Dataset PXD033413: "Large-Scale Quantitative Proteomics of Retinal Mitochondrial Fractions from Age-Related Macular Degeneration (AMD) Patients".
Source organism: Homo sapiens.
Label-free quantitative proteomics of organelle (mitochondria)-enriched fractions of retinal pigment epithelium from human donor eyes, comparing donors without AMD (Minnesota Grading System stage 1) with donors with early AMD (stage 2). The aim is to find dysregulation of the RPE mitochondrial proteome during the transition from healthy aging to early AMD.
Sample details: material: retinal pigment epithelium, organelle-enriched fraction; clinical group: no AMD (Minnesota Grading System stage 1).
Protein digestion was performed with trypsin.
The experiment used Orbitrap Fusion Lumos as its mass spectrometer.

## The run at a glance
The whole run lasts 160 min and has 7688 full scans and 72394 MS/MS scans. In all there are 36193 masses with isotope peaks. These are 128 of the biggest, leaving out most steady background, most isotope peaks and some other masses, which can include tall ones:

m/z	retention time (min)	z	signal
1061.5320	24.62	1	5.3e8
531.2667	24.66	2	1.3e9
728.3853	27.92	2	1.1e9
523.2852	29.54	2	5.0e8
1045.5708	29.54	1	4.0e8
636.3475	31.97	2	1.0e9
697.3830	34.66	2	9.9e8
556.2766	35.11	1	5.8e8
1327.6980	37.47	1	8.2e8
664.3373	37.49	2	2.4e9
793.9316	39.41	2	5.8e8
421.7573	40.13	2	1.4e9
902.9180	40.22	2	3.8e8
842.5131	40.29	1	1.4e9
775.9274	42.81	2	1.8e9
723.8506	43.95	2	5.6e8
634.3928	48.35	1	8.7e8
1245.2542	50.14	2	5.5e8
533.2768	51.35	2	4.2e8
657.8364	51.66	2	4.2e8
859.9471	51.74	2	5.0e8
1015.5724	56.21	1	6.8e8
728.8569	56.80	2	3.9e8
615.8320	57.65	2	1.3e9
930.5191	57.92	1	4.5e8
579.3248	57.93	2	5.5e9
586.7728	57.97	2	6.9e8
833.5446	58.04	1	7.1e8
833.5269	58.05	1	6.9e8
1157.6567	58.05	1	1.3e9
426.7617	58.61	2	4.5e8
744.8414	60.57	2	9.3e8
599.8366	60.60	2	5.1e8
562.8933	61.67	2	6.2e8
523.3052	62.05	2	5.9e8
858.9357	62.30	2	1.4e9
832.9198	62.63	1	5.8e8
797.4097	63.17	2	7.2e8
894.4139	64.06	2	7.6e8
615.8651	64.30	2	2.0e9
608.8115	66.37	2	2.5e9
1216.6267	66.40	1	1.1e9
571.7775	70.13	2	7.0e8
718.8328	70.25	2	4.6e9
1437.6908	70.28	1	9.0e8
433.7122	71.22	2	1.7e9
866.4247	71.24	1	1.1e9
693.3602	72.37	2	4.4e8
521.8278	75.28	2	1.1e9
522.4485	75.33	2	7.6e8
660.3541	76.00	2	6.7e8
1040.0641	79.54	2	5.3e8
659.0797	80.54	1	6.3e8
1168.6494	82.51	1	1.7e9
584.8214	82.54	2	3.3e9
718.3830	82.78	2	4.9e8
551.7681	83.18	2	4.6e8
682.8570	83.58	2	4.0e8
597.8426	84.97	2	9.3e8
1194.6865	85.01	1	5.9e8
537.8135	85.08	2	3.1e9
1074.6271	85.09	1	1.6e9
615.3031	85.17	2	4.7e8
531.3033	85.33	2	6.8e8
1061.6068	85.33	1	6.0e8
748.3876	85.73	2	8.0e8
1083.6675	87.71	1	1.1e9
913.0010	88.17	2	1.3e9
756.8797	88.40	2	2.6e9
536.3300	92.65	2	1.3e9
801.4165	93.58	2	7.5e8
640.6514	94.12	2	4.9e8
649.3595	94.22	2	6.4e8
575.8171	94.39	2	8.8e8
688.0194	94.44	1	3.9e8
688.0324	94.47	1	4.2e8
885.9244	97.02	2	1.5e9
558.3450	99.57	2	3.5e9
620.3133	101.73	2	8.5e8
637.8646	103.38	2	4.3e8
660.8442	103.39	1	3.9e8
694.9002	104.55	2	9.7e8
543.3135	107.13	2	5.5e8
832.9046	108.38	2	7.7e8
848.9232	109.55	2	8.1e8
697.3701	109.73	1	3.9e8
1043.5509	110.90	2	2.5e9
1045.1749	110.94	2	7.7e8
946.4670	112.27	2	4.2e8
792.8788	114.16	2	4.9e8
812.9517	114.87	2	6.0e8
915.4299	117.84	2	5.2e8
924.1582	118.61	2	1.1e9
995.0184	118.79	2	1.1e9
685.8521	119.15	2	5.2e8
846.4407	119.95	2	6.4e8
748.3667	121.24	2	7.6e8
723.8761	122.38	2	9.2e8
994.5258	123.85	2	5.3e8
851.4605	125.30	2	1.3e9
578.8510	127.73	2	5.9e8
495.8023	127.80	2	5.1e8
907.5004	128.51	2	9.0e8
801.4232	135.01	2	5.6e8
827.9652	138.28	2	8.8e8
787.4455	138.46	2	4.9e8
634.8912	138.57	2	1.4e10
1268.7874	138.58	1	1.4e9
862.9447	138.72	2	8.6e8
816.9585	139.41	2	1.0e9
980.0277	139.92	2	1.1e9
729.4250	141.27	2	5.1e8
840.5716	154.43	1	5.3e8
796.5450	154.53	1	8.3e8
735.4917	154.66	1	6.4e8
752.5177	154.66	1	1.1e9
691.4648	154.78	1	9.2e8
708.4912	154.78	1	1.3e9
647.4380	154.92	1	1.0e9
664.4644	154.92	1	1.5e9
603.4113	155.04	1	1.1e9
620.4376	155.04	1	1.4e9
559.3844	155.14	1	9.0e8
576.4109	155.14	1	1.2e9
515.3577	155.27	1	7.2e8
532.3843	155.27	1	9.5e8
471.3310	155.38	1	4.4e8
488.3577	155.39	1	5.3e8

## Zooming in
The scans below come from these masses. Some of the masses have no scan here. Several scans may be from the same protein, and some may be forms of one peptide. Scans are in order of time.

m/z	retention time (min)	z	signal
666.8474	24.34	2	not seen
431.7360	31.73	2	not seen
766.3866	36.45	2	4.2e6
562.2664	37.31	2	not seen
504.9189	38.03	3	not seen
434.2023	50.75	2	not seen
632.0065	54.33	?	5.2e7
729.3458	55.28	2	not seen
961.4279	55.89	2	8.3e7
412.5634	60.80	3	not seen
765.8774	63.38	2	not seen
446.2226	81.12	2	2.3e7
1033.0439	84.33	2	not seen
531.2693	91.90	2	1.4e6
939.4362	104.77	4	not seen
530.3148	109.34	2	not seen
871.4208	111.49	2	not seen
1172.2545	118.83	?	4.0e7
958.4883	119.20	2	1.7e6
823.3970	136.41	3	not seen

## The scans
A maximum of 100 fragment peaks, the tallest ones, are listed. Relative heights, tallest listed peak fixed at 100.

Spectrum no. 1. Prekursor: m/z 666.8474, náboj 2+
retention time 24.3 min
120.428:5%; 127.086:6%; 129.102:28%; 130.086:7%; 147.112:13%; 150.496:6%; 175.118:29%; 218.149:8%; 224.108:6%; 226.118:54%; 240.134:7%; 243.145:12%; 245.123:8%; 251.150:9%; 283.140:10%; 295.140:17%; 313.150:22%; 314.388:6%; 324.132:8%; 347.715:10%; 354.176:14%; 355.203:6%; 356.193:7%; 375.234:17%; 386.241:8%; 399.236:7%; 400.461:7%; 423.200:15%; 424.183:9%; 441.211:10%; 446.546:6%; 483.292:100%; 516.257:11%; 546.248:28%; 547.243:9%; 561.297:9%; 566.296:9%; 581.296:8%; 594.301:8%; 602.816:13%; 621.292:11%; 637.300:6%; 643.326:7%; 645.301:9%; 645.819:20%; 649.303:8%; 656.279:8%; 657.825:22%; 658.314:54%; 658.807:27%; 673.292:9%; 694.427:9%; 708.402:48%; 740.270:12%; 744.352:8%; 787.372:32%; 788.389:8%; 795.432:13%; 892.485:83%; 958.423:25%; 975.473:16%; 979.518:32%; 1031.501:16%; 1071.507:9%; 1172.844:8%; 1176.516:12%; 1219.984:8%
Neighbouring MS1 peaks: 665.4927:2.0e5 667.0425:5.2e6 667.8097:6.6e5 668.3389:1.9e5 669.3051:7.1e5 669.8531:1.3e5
Leading candidate: AGPQSPSPGAPPAAK (prob. 0.99)
Protein: Tetraspanin-10 (TSPAN10, Q9H1Z9)
Annotation:
- 129.102: y_1-H2O
- 130.086: y_1-NH3
- 147.112: y_1
- 218.149: y_2
- 226.118: b_3
- 240.134: int. PAA
- 283.140: int. GPQ
- 295.140: int. PQS-H2O
- 313.150: int. PQS
- 354.176: b_4
- 386.241: y_4
- 423.200: b_5-H2O
- 424.183: b_5-NH3
- 441.211: b_5
- 483.292: y_5
- 594.301: y_13-NH3^2
- 602.816: y_13^2
- 708.402: y_8
- 795.432: y_9
- 892.485: y_10
- 979.518: y_11

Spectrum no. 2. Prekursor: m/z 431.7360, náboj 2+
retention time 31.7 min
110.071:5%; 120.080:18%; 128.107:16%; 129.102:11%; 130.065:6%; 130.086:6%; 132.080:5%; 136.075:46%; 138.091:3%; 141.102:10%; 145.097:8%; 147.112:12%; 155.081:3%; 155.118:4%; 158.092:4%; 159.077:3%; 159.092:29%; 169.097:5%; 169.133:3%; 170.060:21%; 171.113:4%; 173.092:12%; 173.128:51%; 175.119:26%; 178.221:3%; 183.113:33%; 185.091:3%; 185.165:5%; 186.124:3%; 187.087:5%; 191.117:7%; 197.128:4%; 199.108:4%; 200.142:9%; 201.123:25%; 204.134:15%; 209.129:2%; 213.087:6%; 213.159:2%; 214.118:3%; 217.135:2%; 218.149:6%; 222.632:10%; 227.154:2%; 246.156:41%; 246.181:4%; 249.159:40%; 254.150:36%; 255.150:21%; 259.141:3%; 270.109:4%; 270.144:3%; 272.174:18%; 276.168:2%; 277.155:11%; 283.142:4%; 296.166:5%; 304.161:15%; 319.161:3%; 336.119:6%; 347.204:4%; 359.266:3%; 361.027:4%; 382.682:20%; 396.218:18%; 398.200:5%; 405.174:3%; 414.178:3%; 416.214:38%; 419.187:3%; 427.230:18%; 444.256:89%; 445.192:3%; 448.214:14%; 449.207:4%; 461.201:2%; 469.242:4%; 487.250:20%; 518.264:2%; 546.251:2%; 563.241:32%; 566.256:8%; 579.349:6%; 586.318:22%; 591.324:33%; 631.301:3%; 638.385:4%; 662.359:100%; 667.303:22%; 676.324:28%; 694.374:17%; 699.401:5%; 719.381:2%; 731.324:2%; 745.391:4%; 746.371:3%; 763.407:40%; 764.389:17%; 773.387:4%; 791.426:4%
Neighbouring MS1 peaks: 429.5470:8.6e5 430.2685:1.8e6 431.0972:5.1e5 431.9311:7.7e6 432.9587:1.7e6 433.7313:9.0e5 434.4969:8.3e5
Leading candidate: YLVAPDGK (prob. 0.99)
Protein: Glutathione peroxidase 7 (GPX7, Q96SL4)
Annotation:
- 129.102: y_1-H2O
- 130.086: y_1-NH3
- 136.075: imm Y
- 147.112: y_1
- 186.124: y_2-H2O
- 204.134: y_2
- 249.159: a_2
- 259.141: b_2-H2O
- 277.155: b_2
- 319.161: y_3
- 398.200: y_4-H2O
- 416.214: y_4
- 469.242: y_5-H2O
- 487.250: y_5
- 586.318: y_6
- 699.401: y_7
Likely also present: VTAFPATR/2 at m/z 431.74, with y_1 175.119, b_2 201.123, y_2 276.168, y_3 347.204, y_4 444.256, y_5 591.324, y_6 662.359, y_7 763.407

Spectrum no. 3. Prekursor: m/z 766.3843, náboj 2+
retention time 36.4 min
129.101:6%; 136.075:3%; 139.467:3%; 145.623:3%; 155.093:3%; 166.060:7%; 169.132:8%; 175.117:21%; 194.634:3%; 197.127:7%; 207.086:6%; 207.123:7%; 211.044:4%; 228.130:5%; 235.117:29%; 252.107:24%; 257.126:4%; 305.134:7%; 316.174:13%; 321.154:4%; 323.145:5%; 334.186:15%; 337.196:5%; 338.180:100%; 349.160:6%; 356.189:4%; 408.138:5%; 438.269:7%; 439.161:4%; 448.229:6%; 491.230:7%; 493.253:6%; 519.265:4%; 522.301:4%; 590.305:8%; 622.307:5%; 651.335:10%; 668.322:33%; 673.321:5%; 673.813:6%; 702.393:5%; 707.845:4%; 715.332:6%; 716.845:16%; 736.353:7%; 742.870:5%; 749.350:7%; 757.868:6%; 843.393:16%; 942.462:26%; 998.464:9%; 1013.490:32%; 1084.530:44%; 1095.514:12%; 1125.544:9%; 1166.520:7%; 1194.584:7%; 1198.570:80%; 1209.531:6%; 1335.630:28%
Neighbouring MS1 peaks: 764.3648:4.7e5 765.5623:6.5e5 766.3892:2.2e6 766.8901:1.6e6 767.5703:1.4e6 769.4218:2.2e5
Leading candidate: VPHNAAVQVYDYR (prob. 0.99)
Protein: Major vault protein (MVP, Q14764)
Annotation:
- 136.075: imm Y
- 169.132: a_2
- 175.117: y_1
- 197.127: b_2
- 207.123: int. PH-CO
- 228.130: int. VQ
- 235.117: int. PH
- 252.107: int. HN
- 316.174: b_3-H2O
- 321.154: y_2-NH3
- 323.145: int. HNA
- 334.186: b_3
- 338.180: y_2
- 349.160: int. PHN
- 356.189: int. NAAV
- 448.229: b_4
- 491.230: int. PHNAA
- 519.265: b_5
- 590.305: b_6
- 668.322: y_11^2
- 707.845: y_12-H2O^2
- 715.332: y_5
- 716.845: y_12^2
- 757.868: precursor-NH3^2
- 843.393: y_6
- 942.462: y_7
- 1013.490: y_8
- 1084.530: y_9
- 1194.584: b_11
- 1198.570: y_10
- 1335.630: y_11

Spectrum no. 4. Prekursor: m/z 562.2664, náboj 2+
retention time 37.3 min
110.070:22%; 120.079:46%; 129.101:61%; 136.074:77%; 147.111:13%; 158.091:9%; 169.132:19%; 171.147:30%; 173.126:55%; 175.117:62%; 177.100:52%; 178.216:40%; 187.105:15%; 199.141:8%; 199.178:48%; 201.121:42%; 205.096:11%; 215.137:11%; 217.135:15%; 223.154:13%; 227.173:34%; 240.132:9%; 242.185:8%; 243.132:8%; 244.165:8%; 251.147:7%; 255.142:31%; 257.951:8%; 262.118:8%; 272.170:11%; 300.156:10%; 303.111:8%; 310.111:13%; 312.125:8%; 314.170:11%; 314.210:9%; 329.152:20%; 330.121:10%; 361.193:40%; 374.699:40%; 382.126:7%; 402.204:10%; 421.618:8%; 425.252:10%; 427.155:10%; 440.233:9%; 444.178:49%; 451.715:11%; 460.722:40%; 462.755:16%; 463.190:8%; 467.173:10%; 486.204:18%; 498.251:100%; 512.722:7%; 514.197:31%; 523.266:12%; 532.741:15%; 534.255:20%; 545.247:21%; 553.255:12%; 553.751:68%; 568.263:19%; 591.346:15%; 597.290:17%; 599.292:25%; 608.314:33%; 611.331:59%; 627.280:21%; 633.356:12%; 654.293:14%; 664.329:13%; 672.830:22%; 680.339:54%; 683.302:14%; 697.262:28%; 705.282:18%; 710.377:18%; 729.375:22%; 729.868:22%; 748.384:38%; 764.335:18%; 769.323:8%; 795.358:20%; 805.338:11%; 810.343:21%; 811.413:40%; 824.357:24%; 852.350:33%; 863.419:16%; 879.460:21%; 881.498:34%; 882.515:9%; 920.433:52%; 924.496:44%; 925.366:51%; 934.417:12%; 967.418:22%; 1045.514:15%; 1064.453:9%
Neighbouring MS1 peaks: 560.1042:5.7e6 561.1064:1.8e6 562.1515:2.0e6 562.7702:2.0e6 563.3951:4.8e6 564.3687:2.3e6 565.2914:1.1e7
Leading candidate: RGDDGGFFPR (prob. 0.99)
Protein: Transmembrane 9 superfamily member 1 (TM9SF1, O15321)
Annotation:
- 120.079: imm F
- 158.091: y_1-NH3
- 175.117: y_1
- 255.142: y_2-NH3
- 272.170: y_2
- 312.125: b_3-NH3
- 329.152: b_3
- 402.204: y_3-NH3
- 427.155: b_4-NH3
- 444.178: b_4
- 553.255: precursor-H2O^2
- 553.751: precursor-NH3^2
- 680.339: y_6
- 705.282: b_7
- 795.358: y_7
- 824.357: a_8
- 852.350: b_8
- 967.418: y_9
Likely also present: GFGDHIHWR/2 at m/z 562.77, with b_2 205.096, y_2 361.193, y_3 498.251, b_5 514.197, y_4 611.331, b_6 627.280, b_7 764.335, y_6 863.419, y_7 920.433

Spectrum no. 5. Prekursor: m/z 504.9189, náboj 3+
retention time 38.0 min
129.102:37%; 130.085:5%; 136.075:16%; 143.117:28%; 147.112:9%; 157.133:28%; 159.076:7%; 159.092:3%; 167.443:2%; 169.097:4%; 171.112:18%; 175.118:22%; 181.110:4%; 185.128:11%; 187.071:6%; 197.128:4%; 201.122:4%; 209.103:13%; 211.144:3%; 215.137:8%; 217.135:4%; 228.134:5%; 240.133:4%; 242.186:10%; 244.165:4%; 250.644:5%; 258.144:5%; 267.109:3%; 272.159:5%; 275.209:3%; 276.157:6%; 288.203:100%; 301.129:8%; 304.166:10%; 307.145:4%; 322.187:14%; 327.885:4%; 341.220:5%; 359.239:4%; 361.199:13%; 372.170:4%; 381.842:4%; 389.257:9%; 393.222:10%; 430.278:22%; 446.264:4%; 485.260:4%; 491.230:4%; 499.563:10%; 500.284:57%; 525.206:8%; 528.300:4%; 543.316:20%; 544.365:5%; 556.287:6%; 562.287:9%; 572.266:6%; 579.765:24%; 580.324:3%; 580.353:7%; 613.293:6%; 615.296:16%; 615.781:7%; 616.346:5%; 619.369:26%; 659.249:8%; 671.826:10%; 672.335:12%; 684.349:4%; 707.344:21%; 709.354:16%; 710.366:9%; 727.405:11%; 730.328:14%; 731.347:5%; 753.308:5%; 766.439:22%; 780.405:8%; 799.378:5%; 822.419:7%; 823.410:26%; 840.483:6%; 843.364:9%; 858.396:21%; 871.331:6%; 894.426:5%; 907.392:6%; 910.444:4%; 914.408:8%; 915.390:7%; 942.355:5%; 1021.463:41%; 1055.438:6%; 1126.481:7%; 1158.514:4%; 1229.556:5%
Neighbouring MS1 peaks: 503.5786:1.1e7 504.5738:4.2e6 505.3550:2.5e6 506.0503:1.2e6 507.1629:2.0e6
Leading candidate: VAIAHYQDDPDLR (prob. 0.99)
Protein: Tetraspanin-10 (TSPAN10, Q9H1Z9)
Annotation:
- 136.075: imm Y
- 143.117: a_2
- 171.112: b_2
- 175.118: y_1
- 250.644: y_4^2
- 288.203: y_2
- 322.187: int. IAH
- 372.170: int. AHY
- 393.222: int. AIAH
- 500.284: y_4
- 579.765: y_9^2
- 671.826: y_11^2
- 707.344: y_12^2
- 730.328: y_6
- 858.396: y_7
- 1021.463: y_8
- 1158.514: y_9
- 1229.556: y_10

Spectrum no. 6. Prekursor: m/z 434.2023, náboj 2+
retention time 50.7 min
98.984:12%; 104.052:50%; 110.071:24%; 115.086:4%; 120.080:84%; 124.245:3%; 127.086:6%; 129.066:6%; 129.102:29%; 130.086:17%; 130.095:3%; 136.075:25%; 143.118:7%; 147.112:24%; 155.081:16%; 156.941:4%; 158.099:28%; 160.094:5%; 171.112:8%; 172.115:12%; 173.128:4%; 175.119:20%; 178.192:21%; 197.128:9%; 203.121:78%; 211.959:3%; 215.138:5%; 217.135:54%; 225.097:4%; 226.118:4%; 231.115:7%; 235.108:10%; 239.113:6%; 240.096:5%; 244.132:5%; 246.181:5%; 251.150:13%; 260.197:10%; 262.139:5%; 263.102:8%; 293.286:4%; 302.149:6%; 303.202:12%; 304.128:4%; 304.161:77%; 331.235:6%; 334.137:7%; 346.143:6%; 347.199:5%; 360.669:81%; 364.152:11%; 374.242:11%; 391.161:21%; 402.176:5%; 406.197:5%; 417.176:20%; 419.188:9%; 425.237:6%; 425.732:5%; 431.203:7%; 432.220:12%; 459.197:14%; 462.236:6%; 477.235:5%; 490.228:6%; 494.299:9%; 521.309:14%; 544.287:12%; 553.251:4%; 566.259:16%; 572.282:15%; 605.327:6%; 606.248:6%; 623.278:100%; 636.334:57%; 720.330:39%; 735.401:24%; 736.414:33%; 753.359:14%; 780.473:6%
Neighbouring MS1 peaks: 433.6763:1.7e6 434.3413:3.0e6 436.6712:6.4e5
Leading candidate: FPGFDER (prob. 0.99)
Protein: Annexin A5 (ANXA5, P08758)
Annotation:
- 120.080: imm F
- 175.119: y_1
- 217.135: a_2
- 302.149: b_3
- 304.161: y_2
- 360.669: y_6^2
- 417.176: int. PGFD
- 419.188: y_3
- 431.203: b_4-H2O
- 566.259: y_4
- 606.248: y_5-NH3
- 623.278: y_5
- 720.330: y_6

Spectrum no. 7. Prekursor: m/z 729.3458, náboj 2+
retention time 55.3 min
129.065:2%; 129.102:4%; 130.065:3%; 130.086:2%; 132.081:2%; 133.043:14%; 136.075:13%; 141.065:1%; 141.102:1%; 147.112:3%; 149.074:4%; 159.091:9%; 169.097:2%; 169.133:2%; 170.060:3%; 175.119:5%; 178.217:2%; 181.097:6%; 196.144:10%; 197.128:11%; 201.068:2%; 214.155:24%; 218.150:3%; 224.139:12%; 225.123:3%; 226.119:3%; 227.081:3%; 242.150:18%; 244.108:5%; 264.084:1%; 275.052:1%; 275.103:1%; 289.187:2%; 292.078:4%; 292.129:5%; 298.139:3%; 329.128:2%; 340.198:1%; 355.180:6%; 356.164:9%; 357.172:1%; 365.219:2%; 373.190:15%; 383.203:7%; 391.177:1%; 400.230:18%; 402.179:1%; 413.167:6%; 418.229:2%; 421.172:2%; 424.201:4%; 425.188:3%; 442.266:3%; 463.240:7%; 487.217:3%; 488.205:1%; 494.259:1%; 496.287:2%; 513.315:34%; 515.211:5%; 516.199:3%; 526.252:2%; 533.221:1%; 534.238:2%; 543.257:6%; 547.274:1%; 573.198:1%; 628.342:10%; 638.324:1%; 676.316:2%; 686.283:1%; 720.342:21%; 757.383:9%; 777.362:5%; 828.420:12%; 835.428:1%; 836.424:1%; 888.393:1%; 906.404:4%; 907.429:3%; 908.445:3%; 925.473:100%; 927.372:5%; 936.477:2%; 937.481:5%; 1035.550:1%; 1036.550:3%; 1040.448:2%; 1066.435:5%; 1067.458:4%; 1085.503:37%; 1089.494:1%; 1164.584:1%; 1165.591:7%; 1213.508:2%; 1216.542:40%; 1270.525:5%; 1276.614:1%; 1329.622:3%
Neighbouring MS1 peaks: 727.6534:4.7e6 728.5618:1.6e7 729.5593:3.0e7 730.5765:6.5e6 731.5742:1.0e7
Leading candidate: QLMC[Carbamidomethyl]PAEDLPQR (prob. 0.99)
Protein: Sodium- and chloride-dependent GABA transporter 2 (SLC6A13, Q9NSD5)
Annotation:
- 133.043: imm C(cam)
- 141.102: int. PA-CO
- 169.097: int. PA
- 175.119: y_1
- 214.155: a_2
- 224.139: b_2-H2O
- 225.123: b_2-NH3
- 226.119: int. PQ
- 242.150: b_2
- 264.084: int. MC[Carbamidomethyl]-CO
- 292.078: int. MC[Carbamidomethyl]
- 298.139: int. PAE
- 329.128: int. C[Carbamidomethyl]PA
- 355.180: b_3-H2O
- 356.164: b_3-NH3
- 373.190: b_3
- 383.203: y_3-NH3
- 400.230: y_3
- 413.167: int. PAED
- 463.240: y_8^2
- 496.287: y_4-NH3
- 513.315: y_4
- 515.211: b_4-H2O
- 516.199: b_4-NH3
- 526.252: int. PAEDL
- 533.221: b_4
- 543.257: y_9^2
- 628.342: y_5
- 720.342: precursor-H2O^2
- 757.383: y_6
- 828.420: y_7
- 908.445: y_8-NH3
- 925.473: y_8
- 927.372: b_8-H2O
- 1040.448: b_9-H2O
- 1085.503: y_9
- 1216.542: y_10
- 1329.622: y_11
Likely also present: WGFC[Carbamidomethyl]ETEEEAAK/2 at m/z 728.80, with y_1 147.112, y_2 218.150, b_2 244.108, y_3 289.187, b_3 391.177, y_4 418.229, y_5 547.274, y_6 676.316, y_7 777.362, y_8 906.404, y_9 1066.435, y_10 1213.508, y_11 1270.525

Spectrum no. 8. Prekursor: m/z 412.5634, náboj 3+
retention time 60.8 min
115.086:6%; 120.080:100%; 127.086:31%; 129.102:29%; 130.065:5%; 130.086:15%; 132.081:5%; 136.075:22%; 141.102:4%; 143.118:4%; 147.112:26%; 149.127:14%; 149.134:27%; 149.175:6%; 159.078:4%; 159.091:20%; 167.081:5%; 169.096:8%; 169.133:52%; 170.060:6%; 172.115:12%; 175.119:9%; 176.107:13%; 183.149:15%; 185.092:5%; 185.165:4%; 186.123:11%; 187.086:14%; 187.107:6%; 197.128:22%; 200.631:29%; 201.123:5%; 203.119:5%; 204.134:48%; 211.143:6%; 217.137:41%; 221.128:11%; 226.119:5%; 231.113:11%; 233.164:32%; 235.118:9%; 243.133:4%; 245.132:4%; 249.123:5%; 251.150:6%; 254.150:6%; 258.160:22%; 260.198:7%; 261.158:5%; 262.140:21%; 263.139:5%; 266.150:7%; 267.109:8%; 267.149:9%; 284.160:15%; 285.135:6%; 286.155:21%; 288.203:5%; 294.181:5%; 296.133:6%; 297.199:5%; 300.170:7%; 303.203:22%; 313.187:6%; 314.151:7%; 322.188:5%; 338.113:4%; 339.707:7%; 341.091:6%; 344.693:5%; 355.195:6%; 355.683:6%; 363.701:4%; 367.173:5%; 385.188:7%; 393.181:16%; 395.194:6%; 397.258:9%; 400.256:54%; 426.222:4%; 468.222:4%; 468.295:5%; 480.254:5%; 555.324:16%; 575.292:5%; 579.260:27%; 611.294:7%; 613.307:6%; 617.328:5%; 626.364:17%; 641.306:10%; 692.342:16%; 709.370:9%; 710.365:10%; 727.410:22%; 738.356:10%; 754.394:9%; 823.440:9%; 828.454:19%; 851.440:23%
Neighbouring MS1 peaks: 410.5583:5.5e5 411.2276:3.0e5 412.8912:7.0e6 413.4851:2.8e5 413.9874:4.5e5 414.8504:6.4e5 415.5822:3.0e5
Leading candidate: LFFTTASAHLK (prob. 0.99)
Protein: DmX-like protein 1 (DMXL1, Q9Y485)
Annotation:
- 120.080: imm F
- 129.102: y_1-H2O
- 130.086: y_1-NH3
- 147.112: y_1
- 233.164: a_2
- 260.198: y_2
- 261.158: b_2
- 296.133: int. SAH
- 322.188: int. AHL
- 367.173: int. ASAH
- 397.258: y_3
- 468.295: y_4
- 555.324: y_5
- 626.364: y_6
- 727.410: y_7
- 828.454: y_8

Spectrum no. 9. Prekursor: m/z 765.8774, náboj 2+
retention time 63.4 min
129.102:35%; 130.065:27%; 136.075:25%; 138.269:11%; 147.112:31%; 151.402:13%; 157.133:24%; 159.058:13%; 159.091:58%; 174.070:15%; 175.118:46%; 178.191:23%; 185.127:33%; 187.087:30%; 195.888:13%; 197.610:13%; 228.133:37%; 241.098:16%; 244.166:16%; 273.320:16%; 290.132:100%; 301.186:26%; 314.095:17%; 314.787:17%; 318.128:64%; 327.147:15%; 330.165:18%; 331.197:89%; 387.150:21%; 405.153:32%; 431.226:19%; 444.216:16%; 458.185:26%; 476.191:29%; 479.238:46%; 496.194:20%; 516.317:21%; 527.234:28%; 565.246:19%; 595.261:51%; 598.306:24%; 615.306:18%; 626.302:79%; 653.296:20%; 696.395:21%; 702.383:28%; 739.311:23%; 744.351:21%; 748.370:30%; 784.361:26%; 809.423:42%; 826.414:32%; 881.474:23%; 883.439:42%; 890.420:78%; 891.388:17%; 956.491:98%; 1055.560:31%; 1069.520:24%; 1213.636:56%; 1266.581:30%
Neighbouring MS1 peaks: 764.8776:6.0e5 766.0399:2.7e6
Leading candidate: MWSAVFGGGAHVPSK (prob. 0.99)
Protein: DmX-like protein 1 (DMXL1, Q9Y485)
Annotation:
- 129.102: y_1-H2O
- 147.112: y_1
- 159.091: imm W
- 290.132: a_2
- 318.128: b_2
- 331.197: y_3
- 387.150: b_3-H2O
- 405.153: b_3
- 458.185: b_4-H2O
- 476.191: b_4
- 598.306: y_13-H2O^2
- 809.423: y_9
- 956.491: y_10
- 1055.560: y_11
- 1213.636: y_13

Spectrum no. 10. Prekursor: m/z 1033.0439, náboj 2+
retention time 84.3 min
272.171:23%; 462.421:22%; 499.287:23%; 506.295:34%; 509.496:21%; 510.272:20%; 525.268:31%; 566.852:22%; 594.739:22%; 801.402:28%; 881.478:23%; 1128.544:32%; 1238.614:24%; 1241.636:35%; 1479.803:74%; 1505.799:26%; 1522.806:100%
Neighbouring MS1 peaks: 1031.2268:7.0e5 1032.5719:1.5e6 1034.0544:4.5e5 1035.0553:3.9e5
Leading candidate: TPSVSAPLALSC[Carbamidomethyl]PR[Deamidated]QGGLPR (prob. 0.90)
Protein: LIM domain-containing protein 1 (LIMD1, Q9UGP4)
Annotation:
- 272.171: y_2
- 499.287: y_5
- 525.268: b_6-H2O
- 881.478: y_8
- 1128.544: y_10
- 1241.636: y_11
- 1505.799: y_14-NH3
- 1522.806: y_14

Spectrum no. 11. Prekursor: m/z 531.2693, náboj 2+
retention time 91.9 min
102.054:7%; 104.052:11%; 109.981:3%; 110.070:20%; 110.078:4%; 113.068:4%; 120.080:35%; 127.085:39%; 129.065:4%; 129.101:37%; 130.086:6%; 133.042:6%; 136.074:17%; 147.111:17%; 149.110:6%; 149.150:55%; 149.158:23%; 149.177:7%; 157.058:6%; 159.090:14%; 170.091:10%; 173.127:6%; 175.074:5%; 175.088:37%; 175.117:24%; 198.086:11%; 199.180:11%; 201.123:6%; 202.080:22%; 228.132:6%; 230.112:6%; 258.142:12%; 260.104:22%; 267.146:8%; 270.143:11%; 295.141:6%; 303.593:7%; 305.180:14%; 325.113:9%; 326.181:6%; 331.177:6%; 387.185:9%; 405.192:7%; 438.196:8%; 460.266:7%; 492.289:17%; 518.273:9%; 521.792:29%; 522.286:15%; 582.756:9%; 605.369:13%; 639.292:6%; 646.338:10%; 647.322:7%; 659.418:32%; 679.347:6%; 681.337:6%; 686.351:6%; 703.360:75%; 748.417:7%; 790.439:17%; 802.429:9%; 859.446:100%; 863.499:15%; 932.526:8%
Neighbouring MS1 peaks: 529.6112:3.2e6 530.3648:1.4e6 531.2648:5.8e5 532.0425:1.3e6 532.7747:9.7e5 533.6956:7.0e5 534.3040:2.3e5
Leading candidate: AMGVGWWVR (prob. 0.99)
Protein: DmX-like protein 1 (DMXL1, Q9Y485)
Annotation:
- 104.052: imm M
- 159.090: imm W
- 175.088: a_2
- 175.117: y_1
- 260.104: b_3
- 460.266: y_3
- 646.338: y_4
- 703.360: y_5
- 802.429: y_6
- 859.446: y_7

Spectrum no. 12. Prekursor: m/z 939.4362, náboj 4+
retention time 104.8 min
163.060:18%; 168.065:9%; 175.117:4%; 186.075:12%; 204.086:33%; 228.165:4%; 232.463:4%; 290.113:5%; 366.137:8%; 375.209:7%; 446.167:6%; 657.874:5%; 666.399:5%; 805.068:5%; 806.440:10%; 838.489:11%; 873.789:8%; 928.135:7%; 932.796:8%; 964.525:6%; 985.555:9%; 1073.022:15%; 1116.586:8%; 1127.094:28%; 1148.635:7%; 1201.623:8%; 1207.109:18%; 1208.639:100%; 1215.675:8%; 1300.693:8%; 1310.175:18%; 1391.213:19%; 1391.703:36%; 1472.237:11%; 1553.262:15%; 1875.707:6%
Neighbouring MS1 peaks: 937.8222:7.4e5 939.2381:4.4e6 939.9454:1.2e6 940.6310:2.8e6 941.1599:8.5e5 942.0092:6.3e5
Leading candidate: APPRN[Glycan:HexNAc2Hex7]YSVIVMFTALQLHR picked at isotope +1 (prob. 0.90)
Protein: Dolichyl-diphosphooligosaccharide--protein glycosyltransferase subunit MAGT1 (MAGT1, Q9H0U3)
Annotation:
- 168.065: HexNAc-2H2O oxonium
- 175.117: y_1
- 186.075: HexNAc-H2O oxonium
- 204.086: HexNAc oxonium
- 366.137: HexHexNAc oxonium
- 666.399: y_5
- 838.489: y_7
- 873.789: Y2^3
- 985.555: y_8
- 1116.586: y_9
- 1208.639: Y1^2
- 1215.675: y_10
- 1310.175: Y2^2
- 1391.213: Y3^2
- 1391.703: Y3^2 iso1
- 1472.237: Y4^2
- 1553.262: Y5^2

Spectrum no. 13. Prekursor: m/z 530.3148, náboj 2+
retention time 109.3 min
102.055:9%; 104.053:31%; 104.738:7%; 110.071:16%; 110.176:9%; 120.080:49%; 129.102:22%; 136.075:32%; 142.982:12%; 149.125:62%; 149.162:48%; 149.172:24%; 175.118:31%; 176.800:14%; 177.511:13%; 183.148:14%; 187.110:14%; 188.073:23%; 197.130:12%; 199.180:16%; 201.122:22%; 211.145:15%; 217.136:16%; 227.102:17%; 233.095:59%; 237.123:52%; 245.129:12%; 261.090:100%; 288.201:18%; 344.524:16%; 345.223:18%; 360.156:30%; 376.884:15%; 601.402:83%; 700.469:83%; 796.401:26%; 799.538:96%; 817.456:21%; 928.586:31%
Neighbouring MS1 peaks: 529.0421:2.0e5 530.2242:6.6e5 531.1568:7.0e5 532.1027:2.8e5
Leading candidate: MEVVSILLR (prob. 0.99)
Protein: Pleckstrin homology domain-containing family H member 1 (PLEKHH1, Q9ULM0)
Annotation:
- 102.055: imm E
- 104.053: imm M
- 175.118: y_1
- 201.122: int. SI
- 233.095: a_2
- 261.090: b_2
- 288.201: y_2
- 360.156: b_3
- 601.402: y_5
- 700.469: y_6
- 799.538: y_7
- 928.586: y_8

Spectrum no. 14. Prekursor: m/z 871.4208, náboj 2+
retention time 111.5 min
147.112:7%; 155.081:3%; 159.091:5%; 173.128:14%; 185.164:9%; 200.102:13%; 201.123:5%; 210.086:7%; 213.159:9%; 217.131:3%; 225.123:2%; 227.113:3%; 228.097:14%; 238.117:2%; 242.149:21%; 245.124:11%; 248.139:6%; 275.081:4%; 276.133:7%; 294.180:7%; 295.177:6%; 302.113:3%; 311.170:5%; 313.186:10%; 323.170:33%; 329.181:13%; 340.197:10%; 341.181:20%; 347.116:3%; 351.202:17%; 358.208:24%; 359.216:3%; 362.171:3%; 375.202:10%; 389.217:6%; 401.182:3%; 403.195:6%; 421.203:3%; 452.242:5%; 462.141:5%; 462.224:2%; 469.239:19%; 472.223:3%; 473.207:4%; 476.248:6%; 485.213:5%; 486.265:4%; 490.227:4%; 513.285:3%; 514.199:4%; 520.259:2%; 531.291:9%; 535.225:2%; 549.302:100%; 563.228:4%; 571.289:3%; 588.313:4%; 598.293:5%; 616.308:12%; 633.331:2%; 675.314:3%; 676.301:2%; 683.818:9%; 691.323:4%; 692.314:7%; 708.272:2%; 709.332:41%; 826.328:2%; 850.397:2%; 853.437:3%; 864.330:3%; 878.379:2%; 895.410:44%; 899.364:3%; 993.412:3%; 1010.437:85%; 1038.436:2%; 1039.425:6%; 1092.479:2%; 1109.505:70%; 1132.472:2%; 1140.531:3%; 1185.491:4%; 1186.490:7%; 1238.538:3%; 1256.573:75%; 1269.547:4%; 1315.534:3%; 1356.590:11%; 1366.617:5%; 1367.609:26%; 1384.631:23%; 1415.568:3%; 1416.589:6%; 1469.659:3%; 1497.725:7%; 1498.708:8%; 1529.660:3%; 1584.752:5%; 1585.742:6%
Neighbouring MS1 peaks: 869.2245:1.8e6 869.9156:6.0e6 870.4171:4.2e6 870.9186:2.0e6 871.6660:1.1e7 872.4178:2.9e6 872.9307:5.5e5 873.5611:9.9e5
Leading candidate: R[Deamidated]SIQFVDWC[Carbamidomethyl]PTGFK (prob. 0.90)
Protein: Tubulin alpha-1B chain (TUBA1B, P68363) (or a close relative)
Annotation:
- 147.112: y_1
- 159.091: imm W
- 173.128: int. SI-CO
- 201.123: int. SI
- 217.131: a_2
- 227.113: b_2-H2O
- 228.097: b_2-NH3
- 242.149: int. IQ
- 245.124: b_2
- 248.139: int. QF-CO
- 276.133: int. QF
- 294.180: y_2
- 302.113: int. DW
- 311.170: int. SIQ-H2O
- 329.181: int. SIQ
- 340.197: b_3-H2O
- 341.181: b_3-NH3
- 347.116: int. WC[Carbamidomethyl]
- 351.202: y_3
- 358.208: b_3
- 362.171: int. FVD
- 375.202: int. QFV
- 389.217: int. IQF
- 401.182: int. VDW
- 403.195: int. PTGF
- 462.141: int. DWC[Carbamidomethyl]
- 469.239: b_4-NH3
- 476.248: int. SIQF
- 486.265: b_4
- 490.227: int. QFVD
- 531.291: y_5-H2O
- 549.302: y_5
- 616.308: b_5-NH3
- 633.331: b_5
- 683.818: y_11-H2O^2
- 691.323: y_6-H2O
- 709.332: y_6
- 878.379: y_7-NH3
- 895.410: y_7
- 993.412: y_8-NH3
- 1010.437: y_8
- 1092.479: y_9-NH3
- 1109.505: y_9
- 1256.573: y_10
- 1366.617: y_11-H2O
- 1367.609: y_11-NH3
- 1384.631: y_11
- 1497.725: y_12
- 1584.752: y_13
- 1585.742: y_13 iso1

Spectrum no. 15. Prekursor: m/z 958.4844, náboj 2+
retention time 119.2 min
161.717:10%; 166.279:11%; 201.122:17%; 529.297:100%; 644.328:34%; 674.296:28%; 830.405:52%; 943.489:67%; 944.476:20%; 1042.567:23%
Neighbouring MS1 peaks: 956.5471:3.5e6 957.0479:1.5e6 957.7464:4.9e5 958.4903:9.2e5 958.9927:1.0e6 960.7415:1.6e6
Leading candidate: ISVGSDSDLVIWDPDAVK (prob. 0.90)
Protein: Dihydropyrimidinase-related protein 3 (DPYSL3, Q14195)
Annotation:
- 201.122: b_2
- 529.297: y_5
- 644.328: y_6
- 830.405: y_7
- 943.489: y_8
- 1042.567: y_9

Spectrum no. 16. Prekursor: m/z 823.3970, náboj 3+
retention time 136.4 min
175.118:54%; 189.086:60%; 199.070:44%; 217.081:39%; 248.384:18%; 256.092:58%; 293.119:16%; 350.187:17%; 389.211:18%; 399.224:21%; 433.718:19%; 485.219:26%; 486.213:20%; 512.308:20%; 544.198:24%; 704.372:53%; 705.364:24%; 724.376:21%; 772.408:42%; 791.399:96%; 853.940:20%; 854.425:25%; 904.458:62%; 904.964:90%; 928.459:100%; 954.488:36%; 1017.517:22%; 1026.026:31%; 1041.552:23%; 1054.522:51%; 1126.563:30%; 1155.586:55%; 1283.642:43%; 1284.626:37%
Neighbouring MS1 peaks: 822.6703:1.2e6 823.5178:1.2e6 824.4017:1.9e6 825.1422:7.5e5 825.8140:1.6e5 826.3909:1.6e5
Leading candidate: DTGSGGSVTYFLQNLHSPFAVDR (prob. 0.99)
Protein: Cadherin-related family member 1 (CDHR1, Q96JP9)
Annotation:
- 175.118: y_1
- 189.086: a_2
- 199.070: b_2-H2O
- 217.081: b_2
- 256.092: b_3-H2O
- 389.211: y_3
- 544.198: b_7-H2O
- 704.372: y_6
- 772.408: y_13^2
- 791.399: y_7
- 853.940: y_14^2
- 904.458: y_15^2
- 904.964: y_15^2 iso1
- 928.459: y_8
- 1017.517: y_18-NH3^2
- 1026.026: y_18^2
- 1041.552: y_9
- 1054.522: y_19^2
- 1126.563: y_21^2
- 1155.586: y_10
- 1283.642: y_11

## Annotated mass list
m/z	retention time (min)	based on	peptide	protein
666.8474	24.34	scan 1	AGPQSPSPGAPPAAK	TSPAN10
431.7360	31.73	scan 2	YLVAPDGK	GPX7
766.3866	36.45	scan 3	VPHNAAVQVYDYR	MVP
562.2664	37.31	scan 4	RGDDGGFFPR	TM9SF1
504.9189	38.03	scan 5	VAIAHYQDDPDLR	TSPAN10
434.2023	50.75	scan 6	FPGFDER	ANXA5
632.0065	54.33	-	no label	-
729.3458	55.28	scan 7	QLMC[Carbamidomethyl]PAEDLPQR	SLC6A13
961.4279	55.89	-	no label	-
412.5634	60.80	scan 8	LFFTTASAHLK	DMXL1
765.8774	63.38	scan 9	MWSAVFGGGAHVPSK	DMXL1
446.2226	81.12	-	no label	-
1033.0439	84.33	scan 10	TPSVSAPLALSC[Carbamidomethyl]PR[Deamidated]QGGLPR	LIMD1
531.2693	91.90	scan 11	AMGVGWWVR	DMXL1
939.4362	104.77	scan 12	APPRN[Glycan:HexNAc2Hex7]YSVIVMFTALQLHR picked at isotope +1	MAGT1
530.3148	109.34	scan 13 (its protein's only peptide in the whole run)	MEVVSILLR	PLEKHH1 (rests on one peptide)
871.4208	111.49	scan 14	R[Deamidated]SIQFVDWC[Carbamidomethyl]PTGFK	TUBA1B (or a close relative)
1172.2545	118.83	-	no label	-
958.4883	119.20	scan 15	ISVGSDSDLVIWDPDAVK	DPYSL3
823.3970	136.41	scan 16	DTGSGGSVTYFLQNLHSPFAVDR	CDHR1

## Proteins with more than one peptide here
- Scans 1 and 5: 2 peptides of Tetraspanin-10 (TSPAN10, Q9H1Z9). These scans cover residues 188-200 and 337-351 of its 355 residues.
- Scans 8, 9 and 11: 3 peptides of DmX-like protein 1 (DMXL1, Q9Y485). These scans cover residues 1605-1613, 1857-1867 and 2355-2369 of its 3027 residues.